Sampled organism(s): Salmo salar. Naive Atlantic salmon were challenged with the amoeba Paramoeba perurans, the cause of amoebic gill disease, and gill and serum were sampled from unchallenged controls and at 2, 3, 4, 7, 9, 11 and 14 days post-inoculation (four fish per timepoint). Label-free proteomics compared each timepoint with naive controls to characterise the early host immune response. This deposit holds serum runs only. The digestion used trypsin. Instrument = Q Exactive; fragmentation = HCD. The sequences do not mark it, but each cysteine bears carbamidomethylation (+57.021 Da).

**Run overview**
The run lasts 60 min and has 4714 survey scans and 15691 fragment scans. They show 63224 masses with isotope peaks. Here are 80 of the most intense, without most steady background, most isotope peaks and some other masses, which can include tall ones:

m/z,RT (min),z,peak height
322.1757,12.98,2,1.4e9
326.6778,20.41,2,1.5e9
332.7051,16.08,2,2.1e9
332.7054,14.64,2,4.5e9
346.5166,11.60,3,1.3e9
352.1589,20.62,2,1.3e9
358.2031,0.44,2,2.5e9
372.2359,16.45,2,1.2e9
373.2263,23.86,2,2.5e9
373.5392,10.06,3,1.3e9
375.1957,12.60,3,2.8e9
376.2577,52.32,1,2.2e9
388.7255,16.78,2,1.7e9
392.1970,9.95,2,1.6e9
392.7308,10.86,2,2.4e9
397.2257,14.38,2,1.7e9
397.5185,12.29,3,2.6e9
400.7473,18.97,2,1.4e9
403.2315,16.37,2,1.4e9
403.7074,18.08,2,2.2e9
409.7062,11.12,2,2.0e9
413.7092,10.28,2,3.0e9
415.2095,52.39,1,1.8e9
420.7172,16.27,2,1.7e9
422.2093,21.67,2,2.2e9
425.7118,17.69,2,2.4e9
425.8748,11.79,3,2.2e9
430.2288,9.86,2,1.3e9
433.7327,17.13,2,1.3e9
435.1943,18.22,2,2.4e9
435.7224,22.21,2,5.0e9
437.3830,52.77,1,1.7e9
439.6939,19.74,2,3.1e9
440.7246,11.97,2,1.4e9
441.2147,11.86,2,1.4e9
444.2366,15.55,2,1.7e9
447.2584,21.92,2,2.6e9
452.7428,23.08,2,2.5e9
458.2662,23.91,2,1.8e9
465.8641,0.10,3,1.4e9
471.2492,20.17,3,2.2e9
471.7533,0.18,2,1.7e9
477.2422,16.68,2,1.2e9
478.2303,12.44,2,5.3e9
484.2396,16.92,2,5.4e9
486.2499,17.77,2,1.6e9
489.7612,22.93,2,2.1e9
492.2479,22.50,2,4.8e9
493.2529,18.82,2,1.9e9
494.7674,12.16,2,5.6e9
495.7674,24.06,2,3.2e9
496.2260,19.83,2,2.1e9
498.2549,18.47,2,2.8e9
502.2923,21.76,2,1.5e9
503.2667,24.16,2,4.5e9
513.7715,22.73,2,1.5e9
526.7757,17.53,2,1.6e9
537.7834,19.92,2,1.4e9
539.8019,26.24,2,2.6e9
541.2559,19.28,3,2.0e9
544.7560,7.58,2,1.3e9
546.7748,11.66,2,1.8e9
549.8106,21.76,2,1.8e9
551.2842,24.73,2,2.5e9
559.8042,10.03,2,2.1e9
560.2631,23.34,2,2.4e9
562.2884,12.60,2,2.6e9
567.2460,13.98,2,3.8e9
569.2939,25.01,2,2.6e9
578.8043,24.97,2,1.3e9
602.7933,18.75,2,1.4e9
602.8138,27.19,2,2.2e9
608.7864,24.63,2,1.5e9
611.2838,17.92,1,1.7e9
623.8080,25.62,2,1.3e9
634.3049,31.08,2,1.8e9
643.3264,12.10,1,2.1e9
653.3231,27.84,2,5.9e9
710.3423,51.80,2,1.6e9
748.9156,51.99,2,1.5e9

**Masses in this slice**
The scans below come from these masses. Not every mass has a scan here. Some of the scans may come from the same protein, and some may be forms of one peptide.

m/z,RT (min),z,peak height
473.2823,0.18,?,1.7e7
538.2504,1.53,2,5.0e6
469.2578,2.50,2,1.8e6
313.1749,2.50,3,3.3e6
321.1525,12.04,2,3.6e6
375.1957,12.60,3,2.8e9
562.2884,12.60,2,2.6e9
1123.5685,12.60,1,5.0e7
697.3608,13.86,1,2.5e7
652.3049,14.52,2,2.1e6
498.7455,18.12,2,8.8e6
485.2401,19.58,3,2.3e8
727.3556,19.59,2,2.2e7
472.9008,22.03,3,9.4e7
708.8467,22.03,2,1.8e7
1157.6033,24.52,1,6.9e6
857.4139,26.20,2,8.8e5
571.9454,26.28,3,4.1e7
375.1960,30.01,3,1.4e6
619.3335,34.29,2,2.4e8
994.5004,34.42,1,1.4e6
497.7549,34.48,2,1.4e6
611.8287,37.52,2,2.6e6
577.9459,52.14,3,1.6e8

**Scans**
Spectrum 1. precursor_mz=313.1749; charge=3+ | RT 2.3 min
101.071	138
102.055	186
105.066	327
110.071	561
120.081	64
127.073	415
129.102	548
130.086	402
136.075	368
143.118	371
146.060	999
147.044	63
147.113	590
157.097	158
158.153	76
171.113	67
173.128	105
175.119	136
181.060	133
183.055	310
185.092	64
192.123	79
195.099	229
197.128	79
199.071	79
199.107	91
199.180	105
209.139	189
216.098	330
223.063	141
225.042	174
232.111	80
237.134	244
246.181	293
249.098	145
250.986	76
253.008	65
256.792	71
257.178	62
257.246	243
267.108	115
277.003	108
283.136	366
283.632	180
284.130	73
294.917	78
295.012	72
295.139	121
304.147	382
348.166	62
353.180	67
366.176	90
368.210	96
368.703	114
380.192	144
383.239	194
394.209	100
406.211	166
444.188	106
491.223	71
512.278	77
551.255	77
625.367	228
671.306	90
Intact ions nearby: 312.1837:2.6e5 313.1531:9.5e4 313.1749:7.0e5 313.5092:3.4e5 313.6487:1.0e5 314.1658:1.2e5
Peptide: PSQLEHVK (99%)
Protein: Apolipoprotein A-I isoform X1 (LOC100136573, A0A1S3NQ06)
Fragment assignments: 101.071 [immonium Q], 102.055 [immonium E], 110.071 [immonium H], 129.102 [y1-18], 130.086 [y1-17], 147.113 [y1], 157.097 [a2], 185.092 [b2], 192.123 [y3^2+], 246.181 [y2], 295.139 [b3-18], 348.166 [int. EHV-18], 366.176 [int. EHV], 368.210 [y6-18^2+], 368.703 [y6-17^2+], 380.192 [int. LEH], 383.239 [y3], 512.278 [y4], 625.367 [y5]

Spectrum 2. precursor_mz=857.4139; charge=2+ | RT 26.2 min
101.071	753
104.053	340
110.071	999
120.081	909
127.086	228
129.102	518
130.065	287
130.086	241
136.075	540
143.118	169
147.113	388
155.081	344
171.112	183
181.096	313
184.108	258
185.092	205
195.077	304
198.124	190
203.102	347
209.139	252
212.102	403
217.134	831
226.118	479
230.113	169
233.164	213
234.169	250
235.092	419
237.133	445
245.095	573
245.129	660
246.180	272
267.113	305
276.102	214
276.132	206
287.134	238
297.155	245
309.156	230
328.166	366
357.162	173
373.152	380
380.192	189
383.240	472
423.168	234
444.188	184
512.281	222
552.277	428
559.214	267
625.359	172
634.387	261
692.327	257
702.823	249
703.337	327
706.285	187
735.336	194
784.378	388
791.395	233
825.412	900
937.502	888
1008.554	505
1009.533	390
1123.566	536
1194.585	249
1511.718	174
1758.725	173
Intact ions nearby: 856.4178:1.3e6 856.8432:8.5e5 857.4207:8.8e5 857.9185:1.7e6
Compared with scan 1, this peptide measures about 776.31 Da heavier. Recurring here: scan 1's y1, y2, y3, y4 and y5.
Peptide: FPM(+15.99)QADAPSQLEHVK (99%)
Protein: Apolipoprotein A-I isoform X1 (LOC100136573, A0A1S3NQ06)
Fragment assignments: 101.071 [immonium Q], 104.053 [immonium M], 110.071 [immonium H], 120.081 [immonium F], 129.102 [y1-18], 130.086 [y1-17], 147.113 [y1], 217.134 [a2], 245.129 [b2], 246.180 [y2], 328.166 [b3-64], 373.152 [int. PM(+15.99)Q], 380.192 [int. LEH], 383.240 [y3], 444.188 [int. PM(+15.99)QA], 512.281 [y4], 559.214 [int. PM(+15.99)QAD], 625.359 [y5], 706.285 [b6], 784.378 [b14^2+], 825.412 [precursor-64^2+], 937.502 [y8], 1008.554 [y9], 1123.566 [y10]

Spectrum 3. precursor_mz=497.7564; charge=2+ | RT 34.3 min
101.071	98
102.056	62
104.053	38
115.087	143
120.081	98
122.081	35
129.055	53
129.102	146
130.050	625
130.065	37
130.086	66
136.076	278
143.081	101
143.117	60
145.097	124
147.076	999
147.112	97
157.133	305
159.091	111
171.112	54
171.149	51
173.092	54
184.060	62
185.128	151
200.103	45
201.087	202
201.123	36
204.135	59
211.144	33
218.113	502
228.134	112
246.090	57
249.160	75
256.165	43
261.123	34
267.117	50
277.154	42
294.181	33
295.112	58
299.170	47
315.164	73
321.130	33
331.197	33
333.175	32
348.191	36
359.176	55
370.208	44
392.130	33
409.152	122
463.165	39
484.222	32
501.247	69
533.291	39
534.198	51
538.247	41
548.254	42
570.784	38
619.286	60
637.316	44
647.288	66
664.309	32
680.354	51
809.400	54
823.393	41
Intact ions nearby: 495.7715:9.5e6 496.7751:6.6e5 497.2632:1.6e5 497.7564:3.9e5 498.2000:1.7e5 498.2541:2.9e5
Peptide: AALNMYIAQ (99%)
Protein: Apolipoprotein A-I isoform X1 (LOC100136573, A0A1S3NQ06)
Fragment assignments: 101.071 [immonium Q], 104.053 [immonium M], 115.087 [a2], 130.050 [y1-17], 136.076 [immonium Y], 143.081 [b2], 147.076 [y1], 157.133 [int. AL-28], 185.128 [int. AL], 200.103 [y2-18], 201.087 [y2-17], 218.113 [y2], 228.134 [int. LN], 246.090 [int. NM], 249.160 [int. YI-28], 256.165 [b3], 267.117 [int. MY-28], 277.154 [int. YI], 295.112 [int. MY], 299.170 [int. ALN], 331.197 [y3], 348.191 [int. YIA], 359.176 [int. LNM], 370.208 [b4], 409.152 [int. NMY], 484.222 [b5-17], 501.247 [b5], 647.288 [b6-17], 664.309 [b6]

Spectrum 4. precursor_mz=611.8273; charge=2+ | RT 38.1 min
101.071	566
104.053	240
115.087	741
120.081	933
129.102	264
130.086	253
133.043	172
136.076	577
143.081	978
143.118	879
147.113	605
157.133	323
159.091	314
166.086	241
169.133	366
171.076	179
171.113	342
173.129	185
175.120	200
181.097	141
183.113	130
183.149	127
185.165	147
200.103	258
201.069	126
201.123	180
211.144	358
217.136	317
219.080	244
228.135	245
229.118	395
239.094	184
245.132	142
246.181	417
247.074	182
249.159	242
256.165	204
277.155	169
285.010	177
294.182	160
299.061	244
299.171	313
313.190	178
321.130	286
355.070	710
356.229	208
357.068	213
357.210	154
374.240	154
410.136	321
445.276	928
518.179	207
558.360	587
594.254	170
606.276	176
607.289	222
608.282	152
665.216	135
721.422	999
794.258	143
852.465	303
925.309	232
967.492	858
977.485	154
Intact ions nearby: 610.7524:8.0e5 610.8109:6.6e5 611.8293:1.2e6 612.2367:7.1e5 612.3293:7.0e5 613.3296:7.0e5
Peptide: AALN(+0.98)MYIAQVK (99%)
Protein: Apolipoprotein A-I isoform X1 (LOC100136573, A0A1S3NQ06)
Fragment assignments: 101.071 [immonium Q], 104.053 [immonium M], 115.087 [a2], 129.102 [y1-18], 130.086 [y1-17], 136.076 [immonium Y], 143.081 [b2], 147.113 [y1], 246.181 [y2], 256.165 [b3], 299.171 [int. AQV], 356.229 [y3-18], 357.210 [y3-17], 374.240 [y3], 410.136 [int. N(+0.98)MY], 445.276 [y4], 558.360 [y5], 721.422 [y6], 852.465 [y7], 967.492 [y8]

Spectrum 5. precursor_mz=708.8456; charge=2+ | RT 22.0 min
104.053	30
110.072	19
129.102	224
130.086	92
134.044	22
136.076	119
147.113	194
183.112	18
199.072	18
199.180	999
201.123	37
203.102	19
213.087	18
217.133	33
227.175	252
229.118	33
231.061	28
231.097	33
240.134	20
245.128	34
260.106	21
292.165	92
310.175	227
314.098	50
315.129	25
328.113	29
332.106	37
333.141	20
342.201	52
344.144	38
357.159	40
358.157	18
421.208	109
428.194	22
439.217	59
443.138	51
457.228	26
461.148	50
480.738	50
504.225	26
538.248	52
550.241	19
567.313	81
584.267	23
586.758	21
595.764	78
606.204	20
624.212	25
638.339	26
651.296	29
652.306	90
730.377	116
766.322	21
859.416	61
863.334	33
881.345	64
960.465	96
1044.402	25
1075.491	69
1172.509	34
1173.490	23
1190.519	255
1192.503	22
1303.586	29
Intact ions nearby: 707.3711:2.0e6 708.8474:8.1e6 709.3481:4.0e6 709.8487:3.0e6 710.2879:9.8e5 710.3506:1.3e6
Peptide: LLDDTEYKEYK (99%)
Protein: Apolipoprotein A-I isoform X1 (LOC100136573, A0A1S3NQ06)
Fragment assignments: 129.102 [y1-18], 130.086 [y1-17], 136.076 [immonium Y], 147.113 [y1], 199.180 [a2], 201.123 [int. LD-28], 203.102 [int. TE-28], 213.087 [int. TE-18], 227.175 [b2], 229.118 [int. LD], 231.061 [int. DD], 231.097 [int. TE], 292.165 [y2-18], 310.175 [y2], 314.098 [int. DDT-18], 332.106 [int. DDT], 342.201 [b3], 344.144 [int. LDD], 421.208 [y3-18], 439.217 [y3], 457.228 [b4], 461.148 [int. DDTE], 480.738 [y7^2+], 538.248 [y8^2+], 567.313 [y4], 584.267 [int. YKEY], 586.758 [y9-18^2+], 595.764 [y9^2+], 652.306 [y10^2+], 730.377 [y5], 859.416 [y6], 960.465 [y7], 1075.491 [y8], 1172.509 [y9-18], 1173.490 [y9-17], 1190.519 [y9]

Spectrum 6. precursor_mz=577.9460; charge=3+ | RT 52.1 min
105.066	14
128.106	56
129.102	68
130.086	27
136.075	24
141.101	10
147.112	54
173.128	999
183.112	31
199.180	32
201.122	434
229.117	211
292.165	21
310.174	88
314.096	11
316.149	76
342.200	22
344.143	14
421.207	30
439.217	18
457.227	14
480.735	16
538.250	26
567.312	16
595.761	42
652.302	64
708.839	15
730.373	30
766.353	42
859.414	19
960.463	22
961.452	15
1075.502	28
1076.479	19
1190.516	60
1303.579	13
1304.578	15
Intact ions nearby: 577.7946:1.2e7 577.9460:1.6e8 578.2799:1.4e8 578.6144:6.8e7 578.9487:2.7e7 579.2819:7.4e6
Relative to scan 5, this peptide measures about 315.14 Da heavier. Recurring here: scan 5's y5, y6, y7, y7^2+, y8^2+, y9, y9^2+ and y10^2+.
Peptide: SIDLLDDTEYKEYK (99%)
Protein: Apolipoprotein A-I isoform X1 (LOC100136573, A0A1S3NQ06)
Fragment assignments: 129.102 [y1-18], 130.086 [y1-17], 136.075 [immonium Y], 147.112 [y1], 173.128 [a2], 183.112 [b2-18], 201.122 [b2], 229.117 [int. ID], 292.165 [y2-18], 310.174 [y2], 316.149 [b3], 342.200 [int. IDL], 344.143 [int. LDD], 421.207 [y3-18], 439.217 [y3], 457.227 [int. DLLD], 480.735 [y7^2+], 538.250 [y8^2+], 567.312 [y4], 595.761 [y9^2+], 652.302 [y10^2+], 708.839 [y11^2+], 730.373 [y5], 766.353 [y12^2+], 859.414 [y6], 960.463 [y7], 1190.516 [y9]

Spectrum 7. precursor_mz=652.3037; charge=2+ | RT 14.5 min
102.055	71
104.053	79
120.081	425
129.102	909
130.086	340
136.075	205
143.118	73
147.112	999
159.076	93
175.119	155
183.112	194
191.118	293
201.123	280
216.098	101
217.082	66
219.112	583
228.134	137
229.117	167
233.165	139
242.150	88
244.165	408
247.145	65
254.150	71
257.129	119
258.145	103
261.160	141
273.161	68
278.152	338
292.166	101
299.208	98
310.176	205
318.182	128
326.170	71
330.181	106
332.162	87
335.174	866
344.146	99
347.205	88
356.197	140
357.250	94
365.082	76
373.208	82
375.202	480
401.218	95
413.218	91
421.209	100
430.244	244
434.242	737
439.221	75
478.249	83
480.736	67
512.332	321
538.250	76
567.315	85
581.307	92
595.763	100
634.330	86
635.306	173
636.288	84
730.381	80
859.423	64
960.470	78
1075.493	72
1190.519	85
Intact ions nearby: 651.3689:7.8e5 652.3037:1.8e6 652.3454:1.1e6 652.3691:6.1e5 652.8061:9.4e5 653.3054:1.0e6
Compared with scan 5, the neutral mass is about 113.08 Da lighter. Shared peaks include scan 5's y5, y6, y7, y7^2+, y8, y8^2+, y9 and y9^2+. Shifted by that mass: that scan's b3 to 229.117 (b2 here), b4 to 344.146 (b3 here).
Peptide: LDDTEYKEYK (99%)
Protein: Apolipoprotein A-I isoform X1 (LOC100136573, A0A1S3NQ06)
Fragment assignments: 102.055 [immonium E], 129.102 [y1-18], 130.086 [y1-17], 136.075 [immonium Y], 147.112 [y1], 201.123 [a2], 229.117 [b2], 292.166 [y2-18], 310.176 [y2], 344.146 [b3], 421.209 [y3-18], 439.221 [y3], 480.736 [y7^2+], 538.250 [y8^2+], 567.315 [y4], 595.763 [y9^2+], 730.381 [y5], 859.423 [y6], 960.470 [y7], 1075.493 [y8], 1190.519 [y9]

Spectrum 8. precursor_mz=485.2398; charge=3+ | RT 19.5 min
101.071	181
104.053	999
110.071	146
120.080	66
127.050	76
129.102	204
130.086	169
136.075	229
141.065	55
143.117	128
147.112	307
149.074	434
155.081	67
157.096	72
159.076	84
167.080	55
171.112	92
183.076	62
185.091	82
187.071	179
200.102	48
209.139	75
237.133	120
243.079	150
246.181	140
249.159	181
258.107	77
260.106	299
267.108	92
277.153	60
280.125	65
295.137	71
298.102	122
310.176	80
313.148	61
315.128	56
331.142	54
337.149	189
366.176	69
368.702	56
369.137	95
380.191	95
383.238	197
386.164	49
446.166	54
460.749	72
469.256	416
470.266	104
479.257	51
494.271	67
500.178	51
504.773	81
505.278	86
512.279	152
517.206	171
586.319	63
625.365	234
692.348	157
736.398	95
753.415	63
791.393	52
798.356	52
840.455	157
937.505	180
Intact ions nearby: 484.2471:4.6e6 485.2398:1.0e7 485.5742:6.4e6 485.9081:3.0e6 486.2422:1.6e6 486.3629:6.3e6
Relative to scan 1, this peptide measures about 516.19 Da heavier. Shared peaks include scan 1's y1, y2, y3, y4 and y5.
Peptide: MQADAPSQLEHVK (99%)
Protein: Apolipoprotein A-I isoform X1 (LOC100136573, A0A1S3NQ06)
Fragment assignments: 101.071 [immonium Q], 104.053 [immonium M], 110.071 [immonium H], 129.102 [y1-18], 130.086 [y1-17], 147.112 [y1], 157.096 [int. PS-28], 159.076 [int. AD-28], 167.080 [int. PS-18], 185.091 [int. PS], 187.071 [int. AD], 200.102 [int. QA], 209.139 [int. HV-28], 237.133 [int. HV], 243.079 [b2-17], 246.181 [y2], 258.107 [int. ADA], 260.106 [b2], 267.108 [int. EH], 295.137 [int. PSQ-18], 313.148 [int. PSQ], 315.128 [int. QAD], 331.142 [b3], 366.176 [int. EHV], 368.702 [y6-17^2+], 380.191 [int. LEH], 383.238 [y3], 386.164 [int. QADA], 446.166 [b4], 460.749 [y8-17^2+], 469.256 [y8^2+], 479.257 [int. LEHV], 494.271 [y4-18], 500.178 [b5-17], 504.773 [y9^2+], 505.278 [y9^2+ isotope], 512.279 [y4], 517.206 [b5], 625.365 [y5], 736.398 [y6-17], 753.415 [y6], 840.455 [y7], 937.505 [y8]

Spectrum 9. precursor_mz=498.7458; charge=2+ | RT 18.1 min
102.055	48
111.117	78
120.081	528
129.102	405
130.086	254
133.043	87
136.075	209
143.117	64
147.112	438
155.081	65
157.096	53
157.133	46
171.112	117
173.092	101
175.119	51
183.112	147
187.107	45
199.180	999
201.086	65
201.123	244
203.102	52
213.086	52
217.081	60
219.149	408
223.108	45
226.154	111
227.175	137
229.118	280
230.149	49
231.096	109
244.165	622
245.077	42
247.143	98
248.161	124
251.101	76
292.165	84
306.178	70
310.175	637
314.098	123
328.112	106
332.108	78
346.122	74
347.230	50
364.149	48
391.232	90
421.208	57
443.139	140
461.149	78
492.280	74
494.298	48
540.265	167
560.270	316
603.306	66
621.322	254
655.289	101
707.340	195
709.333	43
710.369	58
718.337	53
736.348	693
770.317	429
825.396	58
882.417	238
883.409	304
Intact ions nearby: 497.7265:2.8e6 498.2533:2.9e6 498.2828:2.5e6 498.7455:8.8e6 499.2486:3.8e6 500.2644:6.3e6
Relative to scan 5, the neutral mass is about 420.20 Da lighter. Recurring here: that scan's b2, y1 and y2. Moved by the same mass: scan 5's y7 to 540.265 (y4 here), y8 to 655.289 (y5 here), y9 to 770.317 (y6 here).
Peptide: LLDDTEYK (99%)
Protein: Apolipoprotein A-I isoform X1 (LOC100136573, A0A1S3NQ06)
Fragment assignments: 102.055 [immonium E], 129.102 [y1-18], 130.086 [y1-17], 136.075 [immonium Y], 147.112 [y1], 199.180 [a2], 227.175 [b2], 292.165 [y2-18], 310.175 [y2], 314.098 [int. DDT-18], 328.112 [int. DTE-18], 332.108 [int. DDT], 346.122 [int. DTE], 421.208 [y3-18], 461.149 [int. DDTE], 540.265 [y4], 655.289 [y5], 770.317 [y6], 883.409 [y7]

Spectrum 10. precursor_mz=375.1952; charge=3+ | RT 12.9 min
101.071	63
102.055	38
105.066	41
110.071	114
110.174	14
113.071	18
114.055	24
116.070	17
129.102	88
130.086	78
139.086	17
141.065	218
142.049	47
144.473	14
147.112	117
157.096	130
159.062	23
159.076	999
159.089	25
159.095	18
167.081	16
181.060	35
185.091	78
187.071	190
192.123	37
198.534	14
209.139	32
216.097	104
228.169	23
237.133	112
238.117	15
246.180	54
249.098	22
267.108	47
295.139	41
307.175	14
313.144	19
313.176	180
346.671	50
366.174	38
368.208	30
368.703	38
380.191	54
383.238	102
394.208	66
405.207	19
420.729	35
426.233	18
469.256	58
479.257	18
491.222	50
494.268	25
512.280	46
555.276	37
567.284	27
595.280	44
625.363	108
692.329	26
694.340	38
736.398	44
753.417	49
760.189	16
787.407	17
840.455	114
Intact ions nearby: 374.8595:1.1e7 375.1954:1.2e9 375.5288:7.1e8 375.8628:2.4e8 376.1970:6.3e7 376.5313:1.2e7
Compared with scan 1, the neutral mass is about 186.06 Da heavier. The peaks in common include scan 1's y1, y2, y3, y3^2+, y4 and y5.
Peptide: DAPSQLEHVK (99%)
Protein: Apolipoprotein A-I isoform X1 (LOC100136573, A0A1S3NQ06)
Fragment assignments: 101.071 [immonium Q], 102.055 [immonium E], 110.071 [immonium H], 129.102 [y1-18], 130.086 [y1-17], 147.112 [y1], 157.096 [int. PS-28], 159.076 [a2], 167.081 [int. PS-18], 185.091 [int. PS], 187.071 [b2], 192.123 [y3^2+], 209.139 [int. HV-28], 216.097 [int. SQ], 228.169 [y2-18], 237.133 [int. HV], 246.180 [y2], 249.098 [int. EH-18], 267.108 [int. EH], 313.176 [y8^3+], 366.174 [int. EHV], 368.208 [y6-18^2+], 368.703 [y6-17^2+], 380.191 [int. LEH], 383.238 [y3], 420.729 [y7^2+], 426.233 [int. PSQL], 469.256 [y8^2+], 479.257 [int. LEHV], 494.268 [y4-18], 512.280 [y4], 555.276 [int. PSQLE], 625.363 [y5], 692.329 [int. PSQLEH], 736.398 [y6-17], 753.417 [y6], 840.455 [y7]

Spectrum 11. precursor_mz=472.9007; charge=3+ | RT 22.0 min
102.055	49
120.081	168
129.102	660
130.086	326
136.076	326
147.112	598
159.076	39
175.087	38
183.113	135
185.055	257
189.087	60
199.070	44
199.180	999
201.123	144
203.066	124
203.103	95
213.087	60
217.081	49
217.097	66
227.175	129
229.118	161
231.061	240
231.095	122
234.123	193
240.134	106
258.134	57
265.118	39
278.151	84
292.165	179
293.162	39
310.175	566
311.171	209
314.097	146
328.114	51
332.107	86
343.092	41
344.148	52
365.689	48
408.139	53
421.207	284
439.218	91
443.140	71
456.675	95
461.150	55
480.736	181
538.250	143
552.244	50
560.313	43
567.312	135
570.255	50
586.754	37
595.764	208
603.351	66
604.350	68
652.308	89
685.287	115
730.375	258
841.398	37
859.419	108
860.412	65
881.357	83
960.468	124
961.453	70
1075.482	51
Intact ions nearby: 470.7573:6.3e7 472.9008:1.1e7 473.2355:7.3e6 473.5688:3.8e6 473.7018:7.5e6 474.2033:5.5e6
Same neutral mass as scan 5, at another charge and at about the same time. The peaks in common include scan 5's y5, y6, y7, y7^2+, y8, y8^2+, y9^2+ and y10^2+.
Peptide: LLDDTEYKEYK (99%)
Protein: Apolipoprotein A-I isoform X1 (LOC100136573, A0A1S3NQ06)
Fragment assignments: 102.055 [immonium E], 129.102 [y1-18], 130.086 [y1-17], 136.076 [immonium Y], 147.112 [y1], 189.087 [int. DT-28], 199.070 [int. DT-18], 199.180 [a2], 201.123 [int. LD-28], 203.066 [int. DD-28], 203.103 [int. TE-28], 213.087 [int. TE-18], 217.081 [int. DT], 227.175 [b2], 229.118 [int. LD], 231.061 [int. DD], 231.095 [int. TE], 292.165 [y2-18], 310.175 [y2], 314.097 [int. DDT-18], 332.107 [int. DDT], 365.689 [y5^2+], 421.207 [y3-18], 439.218 [y3], 461.150 [int. DDTE], 480.736 [y7^2+], 538.250 [y8^2+], 567.312 [y4], 586.754 [y9-18^2+], 595.764 [y9^2+], 652.308 [y10^2+], 730.375 [y5], 859.419 [y6], 960.468 [y7], 961.453 [b8-17], 1075.482 [y8]

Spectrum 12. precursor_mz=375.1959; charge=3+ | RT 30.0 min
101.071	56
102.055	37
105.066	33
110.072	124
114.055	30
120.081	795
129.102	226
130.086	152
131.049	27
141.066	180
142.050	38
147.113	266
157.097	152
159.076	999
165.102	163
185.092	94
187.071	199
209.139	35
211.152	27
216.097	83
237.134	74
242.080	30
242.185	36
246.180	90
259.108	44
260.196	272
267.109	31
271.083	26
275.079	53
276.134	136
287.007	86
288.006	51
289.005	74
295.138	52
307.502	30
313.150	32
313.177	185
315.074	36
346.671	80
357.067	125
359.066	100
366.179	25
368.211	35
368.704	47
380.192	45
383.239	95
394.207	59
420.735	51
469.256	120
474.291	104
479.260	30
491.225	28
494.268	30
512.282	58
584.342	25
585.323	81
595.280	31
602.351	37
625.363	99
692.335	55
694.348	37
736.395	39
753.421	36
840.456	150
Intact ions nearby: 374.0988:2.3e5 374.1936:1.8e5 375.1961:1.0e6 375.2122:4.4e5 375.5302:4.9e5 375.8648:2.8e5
Same precursor as scan 10, but 17 min later. Recurring here: scan 10's y2, y3, y4, y5, y6, y7, y7^2+ and y8^2+.
Peptide: DAPSQLEHVK (99%)
Protein: Apolipoprotein A-I isoform X1 (LOC100136573, A0A1S3NQ06)
Fragment assignments: 101.071 [immonium Q], 102.055 [immonium E], 110.072 [immonium H], 129.102 [y1-18], 130.086 [y1-17], 147.113 [y1], 159.076 [a2], 187.071 [b2], 246.180 [y2], 295.138 [int. PSQ-18], 313.150 [int. PSQ], 366.179 [int. EHV], 368.211 [y6-18^2+], 368.704 [y6-17^2+], 380.192 [int. LEH], 383.239 [y3], 420.735 [y7^2+], 469.256 [y8^2+], 479.260 [int. LEHV], 494.268 [y4-18], 512.282 [y4], 625.363 [y5], 692.335 [int. PSQLEH], 736.395 [y6-17], 753.421 [y6], 840.456 [y7]

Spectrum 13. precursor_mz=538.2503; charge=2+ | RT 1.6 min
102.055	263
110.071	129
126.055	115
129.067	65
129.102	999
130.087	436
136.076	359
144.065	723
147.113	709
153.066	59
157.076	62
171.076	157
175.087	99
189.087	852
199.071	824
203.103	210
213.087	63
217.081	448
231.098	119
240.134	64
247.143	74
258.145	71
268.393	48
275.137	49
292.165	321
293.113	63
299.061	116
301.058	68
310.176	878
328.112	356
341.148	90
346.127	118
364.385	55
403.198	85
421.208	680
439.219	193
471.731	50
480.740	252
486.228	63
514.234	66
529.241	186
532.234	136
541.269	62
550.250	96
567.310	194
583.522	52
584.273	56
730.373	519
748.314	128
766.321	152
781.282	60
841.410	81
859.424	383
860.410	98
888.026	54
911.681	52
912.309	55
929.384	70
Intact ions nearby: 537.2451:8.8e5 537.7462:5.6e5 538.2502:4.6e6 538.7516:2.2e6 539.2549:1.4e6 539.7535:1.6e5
Relative to scan 7, the neutral mass is about 228.11 Da lighter. Shared peaks include that scan's y1, y2, y3, y4, y5, y6 and y7^2+.
Peptide: DTEYKEYK (99%)
Protein: Apolipoprotein A-I isoform X1 (LOC100136573, A0A1S3NQ06)
Fragment assignments: 102.055 [immonium E], 129.102 [y1-18], 130.087 [y1-17], 136.076 [immonium Y], 147.113 [y1], 189.087 [a2], 199.071 [b2-18], 203.103 [int. TE-28], 213.087 [int. TE-18], 217.081 [b2], 231.098 [int. TE], 240.134 [int. KE-18], 258.145 [int. KE], 292.165 [y2-18], 293.113 [int. EY], 310.176 [y2], 328.112 [b3-18], 346.127 [b3], 421.208 [y3-18], 439.219 [y3], 471.731 [y7-18^2+], 480.740 [y7^2+], 529.241 [precursor-18^2+], 550.250 [int. EYKE], 567.310 [y4], 584.273 [int. YKEY], 730.373 [y5], 748.314 [b6-18], 766.321 [b6], 841.410 [y6-18], 859.424 [y6], 929.384 [b7]

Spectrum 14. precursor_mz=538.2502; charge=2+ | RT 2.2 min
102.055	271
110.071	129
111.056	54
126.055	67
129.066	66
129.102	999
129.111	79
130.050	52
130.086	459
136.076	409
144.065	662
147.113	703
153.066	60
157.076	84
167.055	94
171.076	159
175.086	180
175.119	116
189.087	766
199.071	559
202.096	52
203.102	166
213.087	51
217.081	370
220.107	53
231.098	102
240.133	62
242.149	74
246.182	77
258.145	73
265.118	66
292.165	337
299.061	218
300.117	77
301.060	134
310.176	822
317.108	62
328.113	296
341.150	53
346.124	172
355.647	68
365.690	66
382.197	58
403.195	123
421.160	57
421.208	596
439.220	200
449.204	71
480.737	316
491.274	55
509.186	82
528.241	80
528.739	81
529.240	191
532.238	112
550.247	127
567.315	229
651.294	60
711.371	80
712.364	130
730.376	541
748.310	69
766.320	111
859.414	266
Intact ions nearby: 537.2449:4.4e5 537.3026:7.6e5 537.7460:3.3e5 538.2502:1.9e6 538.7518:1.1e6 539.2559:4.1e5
Same precursor as scan 13. Shared peaks include that scan's b6, y1, y2, y3, y4, y5, y6 and y7^2+.
Peptide: DTEYKEYK (99%)
Protein: Apolipoprotein A-I isoform X1 (LOC100136573, A0A1S3NQ06)
Fragment assignments: 102.055 [immonium E], 129.102 [y1-18], 130.086 [y1-17], 136.076 [immonium Y], 147.113 [y1], 189.087 [a2], 199.071 [b2-18], 203.102 [int. TE-28], 213.087 [int. TE-18], 217.081 [b2], 231.098 [int. TE], 240.133 [int. KE-18], 258.145 [int. KE], 292.165 [y2-18], 310.176 [y2], 328.113 [b3-18], 346.124 [b3], 365.690 [y5^2+], 421.208 [y3-18], 439.220 [y3], 480.737 [y7^2+], 509.186 [b4], 529.240 [precursor-18^2+], 550.247 [int. EYKE], 567.315 [y4], 712.364 [y5-18], 730.376 [y5], 748.310 [b6-18], 766.320 [b6], 859.414 [y6]

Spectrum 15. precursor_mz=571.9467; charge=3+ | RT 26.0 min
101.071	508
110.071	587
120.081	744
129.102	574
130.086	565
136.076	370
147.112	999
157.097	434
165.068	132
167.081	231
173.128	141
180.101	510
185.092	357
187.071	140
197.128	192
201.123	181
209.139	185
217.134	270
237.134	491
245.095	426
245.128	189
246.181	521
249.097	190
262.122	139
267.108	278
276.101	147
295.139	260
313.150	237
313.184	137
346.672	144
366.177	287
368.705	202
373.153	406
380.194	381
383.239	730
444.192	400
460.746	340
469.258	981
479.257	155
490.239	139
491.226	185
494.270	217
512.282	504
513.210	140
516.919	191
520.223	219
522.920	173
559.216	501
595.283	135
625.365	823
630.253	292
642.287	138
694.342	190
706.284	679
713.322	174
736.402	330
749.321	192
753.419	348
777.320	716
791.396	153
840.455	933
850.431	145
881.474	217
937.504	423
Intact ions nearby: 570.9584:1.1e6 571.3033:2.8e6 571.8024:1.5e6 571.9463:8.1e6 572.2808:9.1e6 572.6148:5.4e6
The same neutral mass as scan 2, at another charge and at about the same time. Shared peaks include that scan's b2, b6, y1, y2, y3, y4, y5 and y8.
Peptide: FPM(+15.99)QADAPSQLEHVK (98%)
Protein: Apolipoprotein A-I isoform X1 (LOC100136573, A0A1S3NQ06)
Fragment assignments: 101.071 [immonium Q], 110.071 [immonium H], 120.081 [immonium F], 129.102 [y1-18], 130.086 [y1-17], 147.112 [y1], 157.097 [int. PS-28], 167.081 [int. PS-18], 185.092 [int. PS], 187.071 [int. AD], 209.139 [int. HV-28], 217.134 [a2], 237.134 [int. HV], 245.095 [int. PM(+15.99)], 245.128 [b2], 246.181 [y2], 249.097 [int. EH-18], 267.108 [int. EH], 276.101 [int. M(+15.99)Q], 295.139 [int. PSQ-18], 313.150 [int. PSQ], 313.184 [y5^2+], 366.177 [int. EHV], 368.705 [y6-17^2+], 373.153 [int. PM(+15.99)Q], 380.194 [int. LEH], 383.239 [y3], 444.192 [int. PM(+15.99)QA], 460.746 [y8-17^2+], 469.258 [y8^2+], 479.257 [int. LEHV], 494.270 [y4-18], 512.282 [y4], 520.223 [b4], 522.920 [y14^3+], 559.216 [int. PM(+15.99)QAD], 625.365 [y5], 630.253 [int. PM(+15.99)QADA], 642.287 [b6-64], 706.284 [b6], 713.322 [b7-64], 736.402 [y6-17], 753.419 [y6], 777.320 [b7], 840.455 [y7], 937.504 [y8]

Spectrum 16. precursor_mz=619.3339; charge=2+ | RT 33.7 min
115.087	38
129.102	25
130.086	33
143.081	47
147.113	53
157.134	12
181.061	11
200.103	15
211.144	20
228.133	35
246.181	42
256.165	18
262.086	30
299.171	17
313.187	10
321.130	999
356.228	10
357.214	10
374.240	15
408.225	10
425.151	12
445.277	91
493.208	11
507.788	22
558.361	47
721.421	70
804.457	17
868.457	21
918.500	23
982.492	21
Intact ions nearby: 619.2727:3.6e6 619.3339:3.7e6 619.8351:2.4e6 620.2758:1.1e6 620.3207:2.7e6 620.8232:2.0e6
Relative to scan 4, this peptide measures about 15.01 Da heavier. The peaks in common include scan 4's b2, b3, y1, y2, y3, y4, y5 and y6.
Peptide: AALNM(+15.99)YIAQVK (99%)
Protein: Apolipoprotein A-I isoform X1 (LOC100136573, A0A1S3NQ06)
Fragment assignments: 115.087 [a2], 129.102 [y1-18], 130.086 [y1-17], 143.081 [b2], 147.113 [y1], 246.181 [y2], 256.165 [b3], 299.171 [int. ALN], 313.187 [int. IAQ], 356.228 [y3-18], 357.214 [y3-17], 374.240 [y3], 425.151 [int. NM(+15.99)Y], 445.277 [y4], 558.361 [y5], 721.421 [y6], 804.457 [y7-64], 868.457 [y7], 918.500 [y8-64]

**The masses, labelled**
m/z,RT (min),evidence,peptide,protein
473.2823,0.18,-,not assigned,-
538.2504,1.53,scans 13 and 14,DTEYKEYK,Apolipoprotein A-I isoform X1 (A0A1S3NQ06)
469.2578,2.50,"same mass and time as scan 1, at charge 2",PSQLEHVK,Apolipoprotein A-I isoform X1 (A0A1S3NQ06)
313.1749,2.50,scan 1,PSQLEHVK,Apolipoprotein A-I isoform X1 (A0A1S3NQ06)
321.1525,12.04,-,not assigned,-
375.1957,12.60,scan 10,DAPSQLEHVK,Apolipoprotein A-I isoform X1 (A0A1S3NQ06)
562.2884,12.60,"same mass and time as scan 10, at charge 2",DAPSQLEHVK,Apolipoprotein A-I isoform X1 (A0A1S3NQ06)
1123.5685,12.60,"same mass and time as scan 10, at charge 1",DAPSQLEHVK,Apolipoprotein A-I isoform X1 (A0A1S3NQ06)
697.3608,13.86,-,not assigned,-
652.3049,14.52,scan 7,LDDTEYKEYK,Apolipoprotein A-I isoform X1 (A0A1S3NQ06)
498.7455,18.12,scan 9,LLDDTEYK,Apolipoprotein A-I isoform X1 (A0A1S3NQ06)
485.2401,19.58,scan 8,MQADAPSQLEHVK,Apolipoprotein A-I isoform X1 (A0A1S3NQ06)
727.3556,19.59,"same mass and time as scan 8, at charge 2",MQADAPSQLEHVK,Apolipoprotein A-I isoform X1 (A0A1S3NQ06)
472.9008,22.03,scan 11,LLDDTEYKEYK,Apolipoprotein A-I isoform X1 (A0A1S3NQ06)
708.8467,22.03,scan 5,LLDDTEYKEYK,Apolipoprotein A-I isoform X1 (A0A1S3NQ06)
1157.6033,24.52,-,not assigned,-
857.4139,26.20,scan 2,FPM(+15.99)QADAPSQLEHVK,Apolipoprotein A-I isoform X1 (A0A1S3NQ06)
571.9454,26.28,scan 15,FPM(+15.99)QADAPSQLEHVK,Apolipoprotein A-I isoform X1 (A0A1S3NQ06)
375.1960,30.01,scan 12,DAPSQLEHVK,Apolipoprotein A-I isoform X1 (A0A1S3NQ06)
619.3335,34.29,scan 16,AALNM(+15.99)YIAQVK,Apolipoprotein A-I isoform X1 (A0A1S3NQ06)
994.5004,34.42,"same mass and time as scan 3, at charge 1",AALNMYIAQ,Apolipoprotein A-I isoform X1 (A0A1S3NQ06)
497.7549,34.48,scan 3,AALNMYIAQ,Apolipoprotein A-I isoform X1 (A0A1S3NQ06)
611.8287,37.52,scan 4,AALN(+0.98)MYIAQVK,Apolipoprotein A-I isoform X1 (A0A1S3NQ06)
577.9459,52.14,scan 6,SIDLLDDTEYKEYK,Apolipoprotein A-I isoform X1 (A0A1S3NQ06)

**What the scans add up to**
- Scans 1, 2, 3, 4, 5, 6, 7, 8, 9, 10, 11, 12, 13, 14, 15 and 16: 11 peptides of Apolipoprotein A-I isoform X1 (LOC100136573, A0A1S3NQ06). These scans cover residues 19-44 and 50-63 of its 262 residues.